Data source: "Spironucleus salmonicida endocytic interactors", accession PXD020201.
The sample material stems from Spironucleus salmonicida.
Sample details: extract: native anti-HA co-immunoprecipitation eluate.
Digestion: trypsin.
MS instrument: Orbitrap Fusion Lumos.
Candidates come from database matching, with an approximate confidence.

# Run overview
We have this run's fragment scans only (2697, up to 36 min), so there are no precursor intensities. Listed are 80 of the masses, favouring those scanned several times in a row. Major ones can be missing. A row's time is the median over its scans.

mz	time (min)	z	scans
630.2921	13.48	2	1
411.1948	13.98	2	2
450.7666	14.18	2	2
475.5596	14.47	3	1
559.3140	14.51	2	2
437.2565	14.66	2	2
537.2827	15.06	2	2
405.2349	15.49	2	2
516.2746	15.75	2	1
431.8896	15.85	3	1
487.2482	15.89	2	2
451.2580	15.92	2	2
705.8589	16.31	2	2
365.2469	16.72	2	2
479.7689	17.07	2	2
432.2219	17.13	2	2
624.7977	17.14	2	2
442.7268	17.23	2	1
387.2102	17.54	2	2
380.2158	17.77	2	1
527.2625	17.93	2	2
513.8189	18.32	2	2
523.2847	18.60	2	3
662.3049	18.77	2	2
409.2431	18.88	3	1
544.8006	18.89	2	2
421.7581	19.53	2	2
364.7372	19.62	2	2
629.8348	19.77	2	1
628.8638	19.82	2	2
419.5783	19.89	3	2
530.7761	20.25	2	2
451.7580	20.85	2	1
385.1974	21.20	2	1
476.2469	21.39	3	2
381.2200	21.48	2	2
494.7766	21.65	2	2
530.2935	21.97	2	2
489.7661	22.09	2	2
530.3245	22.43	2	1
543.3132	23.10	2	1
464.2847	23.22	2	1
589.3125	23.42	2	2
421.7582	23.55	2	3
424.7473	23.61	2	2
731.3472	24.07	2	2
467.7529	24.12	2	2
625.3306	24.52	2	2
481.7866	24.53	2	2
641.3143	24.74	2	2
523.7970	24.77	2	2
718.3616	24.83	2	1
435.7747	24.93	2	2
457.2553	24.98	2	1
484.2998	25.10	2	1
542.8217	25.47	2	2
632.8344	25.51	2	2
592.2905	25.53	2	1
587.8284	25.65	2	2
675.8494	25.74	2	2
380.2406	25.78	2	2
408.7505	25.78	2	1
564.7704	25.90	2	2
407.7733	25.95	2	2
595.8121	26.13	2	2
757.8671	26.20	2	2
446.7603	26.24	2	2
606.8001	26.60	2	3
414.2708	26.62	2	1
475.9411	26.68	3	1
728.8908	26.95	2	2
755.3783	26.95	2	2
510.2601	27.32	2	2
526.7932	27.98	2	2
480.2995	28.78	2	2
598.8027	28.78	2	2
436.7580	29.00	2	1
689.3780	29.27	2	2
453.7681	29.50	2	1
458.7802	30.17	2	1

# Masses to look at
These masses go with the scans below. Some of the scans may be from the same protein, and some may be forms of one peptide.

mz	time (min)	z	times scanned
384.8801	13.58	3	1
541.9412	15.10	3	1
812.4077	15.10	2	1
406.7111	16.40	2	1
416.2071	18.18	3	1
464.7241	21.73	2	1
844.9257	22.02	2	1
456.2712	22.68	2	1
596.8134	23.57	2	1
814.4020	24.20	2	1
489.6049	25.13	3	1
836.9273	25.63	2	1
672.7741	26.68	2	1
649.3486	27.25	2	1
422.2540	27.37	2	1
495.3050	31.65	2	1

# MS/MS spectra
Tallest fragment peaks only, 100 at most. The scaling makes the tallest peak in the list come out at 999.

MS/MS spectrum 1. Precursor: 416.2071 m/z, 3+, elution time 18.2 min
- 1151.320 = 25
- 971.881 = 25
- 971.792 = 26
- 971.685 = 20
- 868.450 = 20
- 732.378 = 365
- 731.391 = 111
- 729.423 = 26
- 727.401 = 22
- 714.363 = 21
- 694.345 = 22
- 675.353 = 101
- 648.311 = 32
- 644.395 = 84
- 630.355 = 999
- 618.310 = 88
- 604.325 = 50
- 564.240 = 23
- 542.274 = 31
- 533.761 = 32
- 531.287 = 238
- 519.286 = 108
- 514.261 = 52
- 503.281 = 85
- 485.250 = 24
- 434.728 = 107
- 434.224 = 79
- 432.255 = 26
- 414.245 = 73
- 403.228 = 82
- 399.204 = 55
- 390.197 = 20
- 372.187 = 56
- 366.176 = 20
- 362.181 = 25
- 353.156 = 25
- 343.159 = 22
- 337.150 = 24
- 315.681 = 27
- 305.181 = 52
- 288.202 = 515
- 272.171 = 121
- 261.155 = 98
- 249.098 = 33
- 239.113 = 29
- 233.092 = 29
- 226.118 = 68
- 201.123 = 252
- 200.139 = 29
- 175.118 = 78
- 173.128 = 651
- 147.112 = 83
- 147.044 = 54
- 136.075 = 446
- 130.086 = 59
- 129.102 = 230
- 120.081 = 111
Top candidate: YNTHIDIENK
Reliability: 0.99
Protein: Glycogen debranching enzyme (SS50377_13803, V6LPQ1)
Fragment annotation: 129.102: y1-H2O; 130.086: y1-NH3; 136.075: imm. Y; 147.112: y1; 261.155: y2; 353.156: int. NTH; 366.176: int. HID; 372.187: y3-H2O; 390.197: y3; 434.728: y7++; 485.250: y8++; 503.281: y4; 533.761: y9-NH3++; 542.274: y9++; 618.310: y5; 714.363: y6-NH3; 731.391: y6; 868.450: y7

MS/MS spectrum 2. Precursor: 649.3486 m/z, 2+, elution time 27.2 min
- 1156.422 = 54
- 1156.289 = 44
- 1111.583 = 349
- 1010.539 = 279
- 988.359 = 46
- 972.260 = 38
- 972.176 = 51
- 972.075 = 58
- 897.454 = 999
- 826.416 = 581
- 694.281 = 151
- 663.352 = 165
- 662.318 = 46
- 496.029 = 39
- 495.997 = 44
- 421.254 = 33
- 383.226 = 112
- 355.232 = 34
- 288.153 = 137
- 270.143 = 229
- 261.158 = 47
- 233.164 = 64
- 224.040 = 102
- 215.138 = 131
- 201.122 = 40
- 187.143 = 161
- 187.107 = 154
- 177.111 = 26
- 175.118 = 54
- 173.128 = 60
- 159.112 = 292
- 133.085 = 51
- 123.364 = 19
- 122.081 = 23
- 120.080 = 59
Top candidate: SVTLAYNQFVR
Reliability: 0.99
Protein: Glycogen debranching enzyme (SS50377_13803, V6LPQ1)
Fragment annotation: 120.080: imm. F; 159.112: a2; 173.128: int. VT-CO; 175.118: y1; 187.107: b2; 187.143: int. TL-CO; 201.122: int. VT; 215.138: int. TL; 270.143: b3-H2O; 288.153: b3; 383.226: b4-H2O; 421.254: y3; 663.352: y5; 826.416: y6; 897.454: y7; 1010.539: y8; 1111.583: y9

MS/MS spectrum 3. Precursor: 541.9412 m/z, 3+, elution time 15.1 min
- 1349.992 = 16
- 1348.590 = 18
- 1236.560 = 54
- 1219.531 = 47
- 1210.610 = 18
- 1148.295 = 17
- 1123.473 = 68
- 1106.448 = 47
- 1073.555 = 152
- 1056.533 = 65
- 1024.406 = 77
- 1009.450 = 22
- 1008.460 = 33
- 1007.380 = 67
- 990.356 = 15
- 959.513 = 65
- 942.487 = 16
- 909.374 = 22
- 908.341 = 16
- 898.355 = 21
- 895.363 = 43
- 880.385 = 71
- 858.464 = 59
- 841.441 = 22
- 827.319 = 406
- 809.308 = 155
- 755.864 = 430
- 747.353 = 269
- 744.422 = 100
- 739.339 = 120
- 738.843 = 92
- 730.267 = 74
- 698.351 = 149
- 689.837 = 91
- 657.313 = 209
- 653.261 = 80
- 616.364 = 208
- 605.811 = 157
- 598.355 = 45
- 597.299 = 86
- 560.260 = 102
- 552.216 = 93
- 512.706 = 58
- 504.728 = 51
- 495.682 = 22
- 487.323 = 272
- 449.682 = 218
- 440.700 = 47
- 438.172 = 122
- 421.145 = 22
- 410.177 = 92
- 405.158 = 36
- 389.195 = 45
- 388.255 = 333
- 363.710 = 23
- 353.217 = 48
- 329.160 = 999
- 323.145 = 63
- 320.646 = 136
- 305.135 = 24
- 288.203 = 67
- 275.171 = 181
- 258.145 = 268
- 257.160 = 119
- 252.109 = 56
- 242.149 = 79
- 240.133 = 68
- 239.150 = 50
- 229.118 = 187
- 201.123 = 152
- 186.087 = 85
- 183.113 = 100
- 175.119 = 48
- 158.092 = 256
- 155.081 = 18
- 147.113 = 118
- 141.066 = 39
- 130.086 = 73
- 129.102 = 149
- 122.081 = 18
Top candidate: IDNAHNTNQEVLQK
Reliability: 0.99
Protein: Glycogen debranching enzyme (SS50377_13803, V6LPQ1)
Fragment annotation: 129.102: y1-H2O; 130.086: y1-NH3; 147.113: y1; 158.092: int. NA-CO; 186.087: int. NA; 201.123: a2; 229.118: b2; 242.149: int. LQ; 252.109: int. HN; 257.160: y2-H2O; 258.145: y2-NH3; 275.171: y2; 323.145: int. NAH; 363.710: y6-H2O++; 388.255: y3; 438.172: int. DNAH; 440.700: b8++; 487.323: y4; 504.728: b9++; 597.299: y10-NH3++; 598.355: y5-H2O; 605.811: y10++; 616.364: y5; 689.837: y12-NH3++; 698.351: y12++; 744.422: y6; 747.353: y13-NH3++; 755.864: y13++; 841.441: y7-NH3; 858.464: y7; 880.385: b8; 942.487: y8-NH3; 959.513: y8; 1056.533: y9-NH3; 1073.555: y9; 1210.610: y10; 1219.531: b11-NH3; 1236.560: b11

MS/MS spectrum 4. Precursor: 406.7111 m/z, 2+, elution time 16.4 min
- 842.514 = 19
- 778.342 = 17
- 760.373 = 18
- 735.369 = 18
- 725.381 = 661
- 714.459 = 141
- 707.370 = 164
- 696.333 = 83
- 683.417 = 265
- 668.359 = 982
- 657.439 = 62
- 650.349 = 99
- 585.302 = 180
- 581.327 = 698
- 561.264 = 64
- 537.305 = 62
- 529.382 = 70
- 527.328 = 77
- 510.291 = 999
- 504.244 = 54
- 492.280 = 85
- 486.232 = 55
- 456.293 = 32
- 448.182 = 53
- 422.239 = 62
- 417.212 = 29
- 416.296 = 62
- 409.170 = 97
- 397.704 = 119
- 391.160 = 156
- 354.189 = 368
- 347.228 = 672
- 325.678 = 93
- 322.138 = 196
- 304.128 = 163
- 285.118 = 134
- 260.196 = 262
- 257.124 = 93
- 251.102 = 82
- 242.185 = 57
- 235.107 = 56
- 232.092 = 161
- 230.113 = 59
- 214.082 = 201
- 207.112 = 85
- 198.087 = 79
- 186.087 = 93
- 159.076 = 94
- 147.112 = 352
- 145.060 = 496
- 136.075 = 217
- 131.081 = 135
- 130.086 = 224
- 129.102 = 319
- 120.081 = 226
Top candidate: SGSAYSLK
Reliability: 0.99
Protein: Glycogen debranching enzyme (SS50377_13803, V6LPQ1)
Fragment annotation: 129.102: y1-H2O; 130.086: y1-NH3; 131.081: int. SA-CO; 136.075: imm. Y; 145.060: b2; 147.112: y1; 159.076: int. SA; 214.082: b3-H2O; 232.092: b3; 242.185: y2-H2O; 251.102: int. YS; 260.196: y2; 285.118: b4-H2O; 304.128: int. SAY-H2O; 322.138: int. SAY; 325.678: y6-H2O++; 347.228: y3; 354.189: y7-H2O++; 397.704: prec-H2O++; 409.170: int. SAYS; 448.182: b5-H2O; 492.280: y4-H2O; 510.291: y4; 581.327: y5; 650.349: y6-H2O; 668.359: y6; 707.370: y7-H2O; 725.381: y7
Probable co-eluting peptide: FSGSQGQIIRK [z=3] - 235.107: b2; 416.296: y3; 529.382: y4; 657.439: y5; 714.459: y6; 842.514: y7

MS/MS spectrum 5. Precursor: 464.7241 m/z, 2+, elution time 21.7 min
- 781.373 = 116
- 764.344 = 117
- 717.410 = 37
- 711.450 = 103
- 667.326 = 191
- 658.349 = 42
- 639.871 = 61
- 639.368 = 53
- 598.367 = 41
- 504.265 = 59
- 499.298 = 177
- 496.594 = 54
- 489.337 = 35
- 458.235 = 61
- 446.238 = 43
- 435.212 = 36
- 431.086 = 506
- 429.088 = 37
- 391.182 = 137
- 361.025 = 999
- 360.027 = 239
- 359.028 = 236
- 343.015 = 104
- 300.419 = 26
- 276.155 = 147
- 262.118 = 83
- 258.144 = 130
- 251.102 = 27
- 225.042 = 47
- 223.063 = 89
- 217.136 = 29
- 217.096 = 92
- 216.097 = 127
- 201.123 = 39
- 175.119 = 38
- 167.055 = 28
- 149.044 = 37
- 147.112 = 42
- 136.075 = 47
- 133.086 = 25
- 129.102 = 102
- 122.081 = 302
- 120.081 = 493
Top candidate: FNYLDEK
Reliability: 0.99
Protein: Glycogen debranching enzyme (SS50377_13803, V6LPQ1)
Fragment annotation: 120.081: imm. F; 129.102: y1-H2O; 136.075: imm. Y; 147.112: y1; 258.144: y2-H2O; 262.118: b2; 276.155: y2; 391.182: y3; 504.265: y4; 667.326: y5; 764.344: y6-NH3; 781.373: y6

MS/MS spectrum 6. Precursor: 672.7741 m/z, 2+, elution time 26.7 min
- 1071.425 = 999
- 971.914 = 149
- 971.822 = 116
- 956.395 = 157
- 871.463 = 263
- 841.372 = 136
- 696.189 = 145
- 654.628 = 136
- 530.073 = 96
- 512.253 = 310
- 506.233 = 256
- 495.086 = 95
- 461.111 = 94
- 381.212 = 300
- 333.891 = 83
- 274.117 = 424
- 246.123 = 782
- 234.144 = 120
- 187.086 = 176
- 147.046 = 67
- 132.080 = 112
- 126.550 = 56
Top candidate: SWDDDDVMFSK
Reliability: 0.99
Protein: Glycogen debranching enzyme (SS50377_13803, V6LPQ1)
Fragment annotation: 234.144: y2; 246.123: a2; 274.117: b2; 381.212: y3; 461.111: int. DDDD; 512.253: y4; 841.372: y7; 956.395: y8; 1071.425: y9

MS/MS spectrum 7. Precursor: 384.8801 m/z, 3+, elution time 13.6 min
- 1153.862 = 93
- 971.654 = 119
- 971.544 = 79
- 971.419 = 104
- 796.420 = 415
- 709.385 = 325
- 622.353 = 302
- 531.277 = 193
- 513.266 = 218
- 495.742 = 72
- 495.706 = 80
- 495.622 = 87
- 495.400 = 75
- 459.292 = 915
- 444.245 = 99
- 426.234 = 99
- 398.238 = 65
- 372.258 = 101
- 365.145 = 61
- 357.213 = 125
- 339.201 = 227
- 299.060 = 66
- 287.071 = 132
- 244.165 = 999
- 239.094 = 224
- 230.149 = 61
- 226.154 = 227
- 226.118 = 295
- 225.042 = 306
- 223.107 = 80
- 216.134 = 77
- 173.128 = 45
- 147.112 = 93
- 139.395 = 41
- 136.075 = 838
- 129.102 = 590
Top candidate: DKISSYSKPK
Reliability: 0.99
Protein: Glycogen debranching enzyme (SS50377_13803, V6LPQ1)
Fragment annotation: 129.102: y1-H2O; 136.075: imm. Y; 147.112: y1; 216.134: a2; 226.118: b2-H2O; 226.154: y2-H2O; 230.149: y4++; 244.165: y2; 339.201: b3-H2O; 357.213: b3; 372.258: y3; 426.234: b4-H2O; 444.245: b4; 459.292: y4; 513.266: b5-H2O; 531.277: b5; 622.353: y5; 709.385: y6; 796.420: y7

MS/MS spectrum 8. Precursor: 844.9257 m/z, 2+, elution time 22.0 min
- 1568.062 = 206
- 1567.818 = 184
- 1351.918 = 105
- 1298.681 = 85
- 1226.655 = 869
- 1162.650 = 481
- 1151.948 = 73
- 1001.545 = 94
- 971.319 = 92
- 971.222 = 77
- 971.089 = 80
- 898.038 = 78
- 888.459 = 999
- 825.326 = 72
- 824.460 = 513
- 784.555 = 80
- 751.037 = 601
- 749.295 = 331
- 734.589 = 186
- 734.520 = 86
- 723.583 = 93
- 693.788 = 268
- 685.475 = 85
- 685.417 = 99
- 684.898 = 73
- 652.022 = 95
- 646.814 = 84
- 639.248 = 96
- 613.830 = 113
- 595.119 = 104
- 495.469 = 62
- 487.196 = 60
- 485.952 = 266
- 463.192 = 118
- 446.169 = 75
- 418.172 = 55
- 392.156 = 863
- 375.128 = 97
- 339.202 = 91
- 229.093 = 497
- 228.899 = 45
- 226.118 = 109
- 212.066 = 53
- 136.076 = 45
Top candidate: NNYAPQIPQNM[Oxidation]IAAK
Reliability: 0.90
Protein: Glycogen debranching enzyme (SS50377_13803, V6LPQ1)
Fragment annotation: 136.076: imm. Y; 212.066: b2-NH3; 226.118: int. PQ; 229.093: b2; 339.202: int. PQI; 375.128: b3-NH3; 392.156: b3; 446.169: b4-NH3; 463.192: b4; 487.196: int. PQNM[Oxidation]; 613.830: y11++; 824.460: y8-CH4SO; 888.459: y8; 1001.545: y9; 1162.650: y11-CH4SO; 1226.655: y11

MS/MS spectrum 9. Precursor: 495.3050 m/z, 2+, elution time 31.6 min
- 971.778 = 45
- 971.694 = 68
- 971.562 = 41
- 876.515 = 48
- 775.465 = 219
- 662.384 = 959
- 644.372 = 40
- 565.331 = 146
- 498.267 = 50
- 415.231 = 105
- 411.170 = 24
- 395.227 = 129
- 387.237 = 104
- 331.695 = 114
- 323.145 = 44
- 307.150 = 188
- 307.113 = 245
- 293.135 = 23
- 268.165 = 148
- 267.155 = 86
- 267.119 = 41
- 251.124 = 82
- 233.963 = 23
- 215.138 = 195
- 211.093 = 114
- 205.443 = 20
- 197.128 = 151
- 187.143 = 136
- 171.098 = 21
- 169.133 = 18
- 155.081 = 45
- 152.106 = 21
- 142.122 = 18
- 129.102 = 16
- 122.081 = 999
Top candidate: LTIPGIFTK
Reliability: 0.99
Protein: Glycogen debranching enzyme (SS50377_13803, V6LPQ1)
Fragment annotation: 129.102: y1-H2O; 155.081: int. PG; 187.143: a2; 197.128: b2-H2O; 215.138: b2; 268.165: int. IPG; 331.695: y6++; 395.227: y3; 415.231: int. PGIF; 565.331: y5; 644.372: y6-H2O; 662.384: y6; 775.465: y7; 876.515: y8

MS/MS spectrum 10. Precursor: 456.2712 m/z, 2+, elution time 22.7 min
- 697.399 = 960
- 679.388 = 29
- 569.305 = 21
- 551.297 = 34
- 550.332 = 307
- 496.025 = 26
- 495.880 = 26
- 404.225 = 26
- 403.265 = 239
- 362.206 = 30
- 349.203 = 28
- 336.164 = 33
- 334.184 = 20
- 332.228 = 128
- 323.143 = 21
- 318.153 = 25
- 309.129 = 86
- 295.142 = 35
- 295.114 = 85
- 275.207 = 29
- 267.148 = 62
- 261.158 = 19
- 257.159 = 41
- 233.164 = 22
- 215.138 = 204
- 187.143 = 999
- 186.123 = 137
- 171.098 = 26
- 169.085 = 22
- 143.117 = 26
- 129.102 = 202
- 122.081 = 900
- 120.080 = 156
Top candidate: TLFFAGKK
Reliability: 0.99
Protein: Glycogen debranching enzyme (SS50377_13803, V6LPQ1)
Fragment annotation: 120.080: imm. F; 129.102: y1-H2O; 186.123: int. GK; 187.143: a2; 215.138: b2; 233.164: int. LF-CO; 257.159: int. AGK; 261.158: int. LF; 267.148: int. FF-CO; 275.207: y2; 295.142: int. FF; 332.228: y3; 349.203: y6++; 362.206: b3; 403.265: y4; 404.225: int. FAGK; 550.332: y5; 697.399: y6

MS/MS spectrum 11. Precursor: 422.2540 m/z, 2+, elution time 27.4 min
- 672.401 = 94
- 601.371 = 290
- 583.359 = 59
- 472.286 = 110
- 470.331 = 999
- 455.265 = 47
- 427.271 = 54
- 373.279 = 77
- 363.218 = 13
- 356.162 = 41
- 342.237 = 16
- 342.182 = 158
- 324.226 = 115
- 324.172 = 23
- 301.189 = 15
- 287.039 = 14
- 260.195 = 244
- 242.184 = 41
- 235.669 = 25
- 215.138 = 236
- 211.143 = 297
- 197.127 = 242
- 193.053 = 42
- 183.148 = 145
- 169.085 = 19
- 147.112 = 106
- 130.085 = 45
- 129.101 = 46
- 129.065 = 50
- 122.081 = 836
Top candidate: EIMPLIK
Reliability: 0.90
Protein: Glycogen debranching enzyme (SS50377_13803, V6LPQ1)
Fragment annotation: 129.101: y1-H2O; 130.085: y1-NH3; 147.112: y1; 183.148: int. PL-CO; 211.143: int. PL; 215.138: a2; 235.669: y4++; 242.184: y2-H2O; 260.195: y2; 301.189: y5++; 324.226: int. PLI; 342.182: int. IMP; 356.162: b3-H2O; 373.279: y3; 455.265: int. IMPL; 470.331: y4; 601.371: y5

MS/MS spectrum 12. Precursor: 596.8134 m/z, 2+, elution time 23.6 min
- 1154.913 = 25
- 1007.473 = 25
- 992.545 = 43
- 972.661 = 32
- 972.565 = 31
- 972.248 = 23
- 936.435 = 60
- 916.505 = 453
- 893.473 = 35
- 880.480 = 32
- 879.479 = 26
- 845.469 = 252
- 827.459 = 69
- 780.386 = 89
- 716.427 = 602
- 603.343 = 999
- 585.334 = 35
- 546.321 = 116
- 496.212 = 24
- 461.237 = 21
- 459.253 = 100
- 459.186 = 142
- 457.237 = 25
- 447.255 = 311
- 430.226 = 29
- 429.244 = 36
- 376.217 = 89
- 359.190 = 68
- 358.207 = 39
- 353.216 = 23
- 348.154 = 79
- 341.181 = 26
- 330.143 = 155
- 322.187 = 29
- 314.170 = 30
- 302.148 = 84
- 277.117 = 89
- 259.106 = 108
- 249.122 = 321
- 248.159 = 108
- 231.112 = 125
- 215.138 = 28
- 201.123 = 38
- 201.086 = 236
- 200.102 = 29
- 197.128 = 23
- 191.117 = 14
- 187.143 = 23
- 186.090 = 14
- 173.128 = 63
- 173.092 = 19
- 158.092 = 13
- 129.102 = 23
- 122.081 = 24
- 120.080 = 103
Top candidate: EFAELGVAQTK
Reliability: 0.99
Protein: Glycogen debranching enzyme (SS50377_13803, V6LPQ1)
Fragment annotation: 120.080: imm. F; 129.102: y1-H2O; 173.092: int. AE-CO; 200.102: int. AQ; 201.086: int. AE; 248.159: y2; 249.122: a2; 259.106: b2-H2O; 277.117: b2; 314.170: int. AEL; 330.143: b3-H2O; 348.154: b3; 358.207: y3-H2O; 359.190: y3-NH3; 376.217: y3; 429.244: y4-H2O; 430.226: y4-NH3; 447.255: y4; 459.186: b4-H2O; 461.237: int. FAEL; 546.321: y5; 585.334: y6-H2O; 603.343: y6; 716.427: y7; 827.459: y8-H2O; 845.469: y8; 916.505: y9

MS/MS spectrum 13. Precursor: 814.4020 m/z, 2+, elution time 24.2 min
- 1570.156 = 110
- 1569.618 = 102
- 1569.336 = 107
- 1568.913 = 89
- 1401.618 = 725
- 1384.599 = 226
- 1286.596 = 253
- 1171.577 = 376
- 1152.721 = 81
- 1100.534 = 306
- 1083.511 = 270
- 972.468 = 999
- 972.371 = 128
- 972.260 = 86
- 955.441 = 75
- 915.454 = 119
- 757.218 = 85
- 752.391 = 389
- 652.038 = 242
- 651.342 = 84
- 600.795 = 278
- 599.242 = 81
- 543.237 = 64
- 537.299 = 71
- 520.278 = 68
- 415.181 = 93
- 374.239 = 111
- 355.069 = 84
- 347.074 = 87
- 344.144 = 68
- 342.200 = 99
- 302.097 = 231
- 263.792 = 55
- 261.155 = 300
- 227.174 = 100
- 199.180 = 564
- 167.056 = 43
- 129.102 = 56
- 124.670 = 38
Top candidate: LIDDAQGYTNYINK
Reliability: 0.99
Protein: Glycogen debranching enzyme (SS50377_13803, V6LPQ1)
Fragment annotation: 129.102: y1-H2O; 199.180: a2; 227.174: b2; 261.155: y2; 302.097: int. DDA; 342.200: b3; 344.144: int. IDD; 374.239: y3; 415.181: int. IDDA; 520.278: y4-NH3; 537.299: y4; 651.342: y5; 752.391: y6; 915.454: y7; 955.441: y8-NH3; 972.468: y8; 1083.511: y9-NH3; 1100.534: y9; 1171.577: y10; 1286.596: y11; 1384.599: y12-NH3; 1401.618: y12

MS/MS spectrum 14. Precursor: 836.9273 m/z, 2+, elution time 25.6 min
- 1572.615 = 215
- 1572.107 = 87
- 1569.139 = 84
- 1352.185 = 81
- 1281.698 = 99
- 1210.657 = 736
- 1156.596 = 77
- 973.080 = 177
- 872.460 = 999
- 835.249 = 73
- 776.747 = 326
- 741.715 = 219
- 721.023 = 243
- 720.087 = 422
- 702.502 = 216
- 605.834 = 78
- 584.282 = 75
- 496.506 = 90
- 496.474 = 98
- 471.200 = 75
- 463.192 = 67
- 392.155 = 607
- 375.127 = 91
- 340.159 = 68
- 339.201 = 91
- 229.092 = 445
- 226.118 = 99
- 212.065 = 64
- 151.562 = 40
Relative to scan 8, this peptide measures about 16.00 Da lighter. Recurring here: that scan's b2, b3 and b4. Shifted by that mass, divided by the ion's charge: that scan's y8 to 872.460, y11 to 1210.657, y11++ to 605.834.
Top candidate: NNYAPQIPQNMIAAK
Reliability: 0.90
Protein: Glycogen debranching enzyme (SS50377_13803, V6LPQ1)
Fragment annotation: 212.065: b2-NH3; 226.118: int. PQ; 229.092: b2; 339.201: int. PQI; 340.159: int. PQN; 375.127: b3-NH3; 392.155: b3; 463.192: b4; 471.200: int. PQNM; 584.282: int. PQNMI; 605.834: y11++; 872.460: y8; 1210.657: y11; 1281.698: y12

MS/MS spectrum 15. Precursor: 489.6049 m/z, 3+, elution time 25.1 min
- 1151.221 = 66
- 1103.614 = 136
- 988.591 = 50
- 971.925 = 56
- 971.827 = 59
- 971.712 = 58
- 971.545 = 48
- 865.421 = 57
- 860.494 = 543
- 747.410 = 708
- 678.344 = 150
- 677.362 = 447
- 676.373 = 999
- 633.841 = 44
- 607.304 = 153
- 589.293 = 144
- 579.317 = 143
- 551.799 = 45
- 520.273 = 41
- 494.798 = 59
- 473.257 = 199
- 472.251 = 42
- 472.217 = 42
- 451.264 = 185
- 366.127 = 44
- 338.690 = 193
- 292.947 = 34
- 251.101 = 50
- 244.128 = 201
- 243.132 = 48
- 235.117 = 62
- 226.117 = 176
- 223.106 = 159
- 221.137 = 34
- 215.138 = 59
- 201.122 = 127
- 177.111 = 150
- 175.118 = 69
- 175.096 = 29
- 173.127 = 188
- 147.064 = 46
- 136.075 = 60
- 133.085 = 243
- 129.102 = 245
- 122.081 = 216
Top candidate: ISYDKLAPQLYR
Reliability: 0.99
Protein: Glycogen debranching enzyme (SS50377_13803, V6LPQ1)
Fragment annotation: 136.075: imm. Y; 173.127: a2; 175.118: y1; 201.122: b2; 223.106: int. SY-CO; 226.117: int. PQ; 244.128: int. DK; 251.101: int. SY; 338.690: y5++; 366.127: int. SYD; 451.264: y3; 494.798: y8++; 520.273: int. YDKL; 579.317: y4; 589.293: b5-H2O; 607.304: b5; 633.841: y10++; 676.373: y5; 677.362: y11++; 747.410: y6; 860.494: y7; 988.591: y8; 1103.614: y9

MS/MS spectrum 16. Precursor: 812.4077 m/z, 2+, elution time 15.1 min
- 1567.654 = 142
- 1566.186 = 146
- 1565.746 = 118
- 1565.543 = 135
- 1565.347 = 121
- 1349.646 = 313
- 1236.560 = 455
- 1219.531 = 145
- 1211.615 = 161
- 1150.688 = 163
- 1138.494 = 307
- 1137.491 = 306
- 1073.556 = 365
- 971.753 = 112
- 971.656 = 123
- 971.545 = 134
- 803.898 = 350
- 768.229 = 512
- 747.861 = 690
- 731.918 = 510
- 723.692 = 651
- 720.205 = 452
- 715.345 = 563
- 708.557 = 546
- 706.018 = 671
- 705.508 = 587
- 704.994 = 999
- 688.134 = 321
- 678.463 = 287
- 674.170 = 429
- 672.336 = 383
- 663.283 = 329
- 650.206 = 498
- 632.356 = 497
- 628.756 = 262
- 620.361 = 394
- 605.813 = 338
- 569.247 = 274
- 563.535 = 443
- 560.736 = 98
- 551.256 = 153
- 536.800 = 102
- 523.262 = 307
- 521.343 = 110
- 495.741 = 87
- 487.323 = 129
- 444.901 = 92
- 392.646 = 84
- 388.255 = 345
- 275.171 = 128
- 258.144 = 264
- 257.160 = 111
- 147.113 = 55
The same neutral mass as scan 3, at another charge and at about the same time. Recurring here: that scan's b11, y1, y2, y3, y4, y9 and y10++.
Top candidate: IDNAHNTNQEVLQK
Reliability: 0.90
Protein: Glycogen debranching enzyme (SS50377_13803, V6LPQ1)
Fragment annotation: 147.113: y1; 257.160: y2-H2O; 258.144: y2-NH3; 275.171: y2; 388.255: y3; 487.323: y4; 523.262: a5; 551.256: b5; 560.736: b10-NH3++; 569.247: b10++; 605.813: y10++; 803.898: prec-NH3++; 1073.556: y9; 1137.491: b10; 1138.494: b10 iso1; 1219.531: b11-NH3; 1236.560: b11; 1349.646: b12

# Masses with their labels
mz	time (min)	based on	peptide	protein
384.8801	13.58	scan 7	DKISSYSKPK	Glycogen debranching enzyme (V6LPQ1)
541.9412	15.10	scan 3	IDNAHNTNQEVLQK	Glycogen debranching enzyme (V6LPQ1)
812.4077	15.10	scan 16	IDNAHNTNQEVLQK	Glycogen debranching enzyme (V6LPQ1)
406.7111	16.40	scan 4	SGSAYSLK	Glycogen debranching enzyme (V6LPQ1)
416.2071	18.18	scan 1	YNTHIDIENK	Glycogen debranching enzyme (V6LPQ1)
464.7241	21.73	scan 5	FNYLDEK	Glycogen debranching enzyme (V6LPQ1)
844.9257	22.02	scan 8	NNYAPQIPQNM[Oxidation]IAAK	Glycogen debranching enzyme (V6LPQ1)
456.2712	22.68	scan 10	TLFFAGKK	Glycogen debranching enzyme (V6LPQ1)
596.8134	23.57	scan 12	EFAELGVAQTK	Glycogen debranching enzyme (V6LPQ1)
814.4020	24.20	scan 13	LIDDAQGYTNYINK	Glycogen debranching enzyme (V6LPQ1)
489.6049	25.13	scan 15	ISYDKLAPQLYR	Glycogen debranching enzyme (V6LPQ1)
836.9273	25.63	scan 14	NNYAPQIPQNMIAAK	Glycogen debranching enzyme (V6LPQ1)
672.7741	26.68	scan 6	SWDDDDVMFSK	Glycogen debranching enzyme (V6LPQ1)
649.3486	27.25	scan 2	SVTLAYNQFVR	Glycogen debranching enzyme (V6LPQ1)
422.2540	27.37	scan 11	EIMPLIK	Glycogen debranching enzyme (V6LPQ1)
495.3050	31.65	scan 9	LTIPGIFTK	Glycogen debranching enzyme (V6LPQ1)

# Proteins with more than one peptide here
- Scans 1, 2, 3, 4, 5, 6, 7, 8, 9, 10, 11, 12, 13, 14, 15 and 16: 14 peptides of Glycogen debranching enzyme (SS50377_13803, V6LPQ1). These scans cover residues 117-123, 143-161, 313-319, 323-333, 380-389, 393-406, 483-496, 637-651, 708-724, 795-805, 889-898 and 921-932 of its 1428 residues.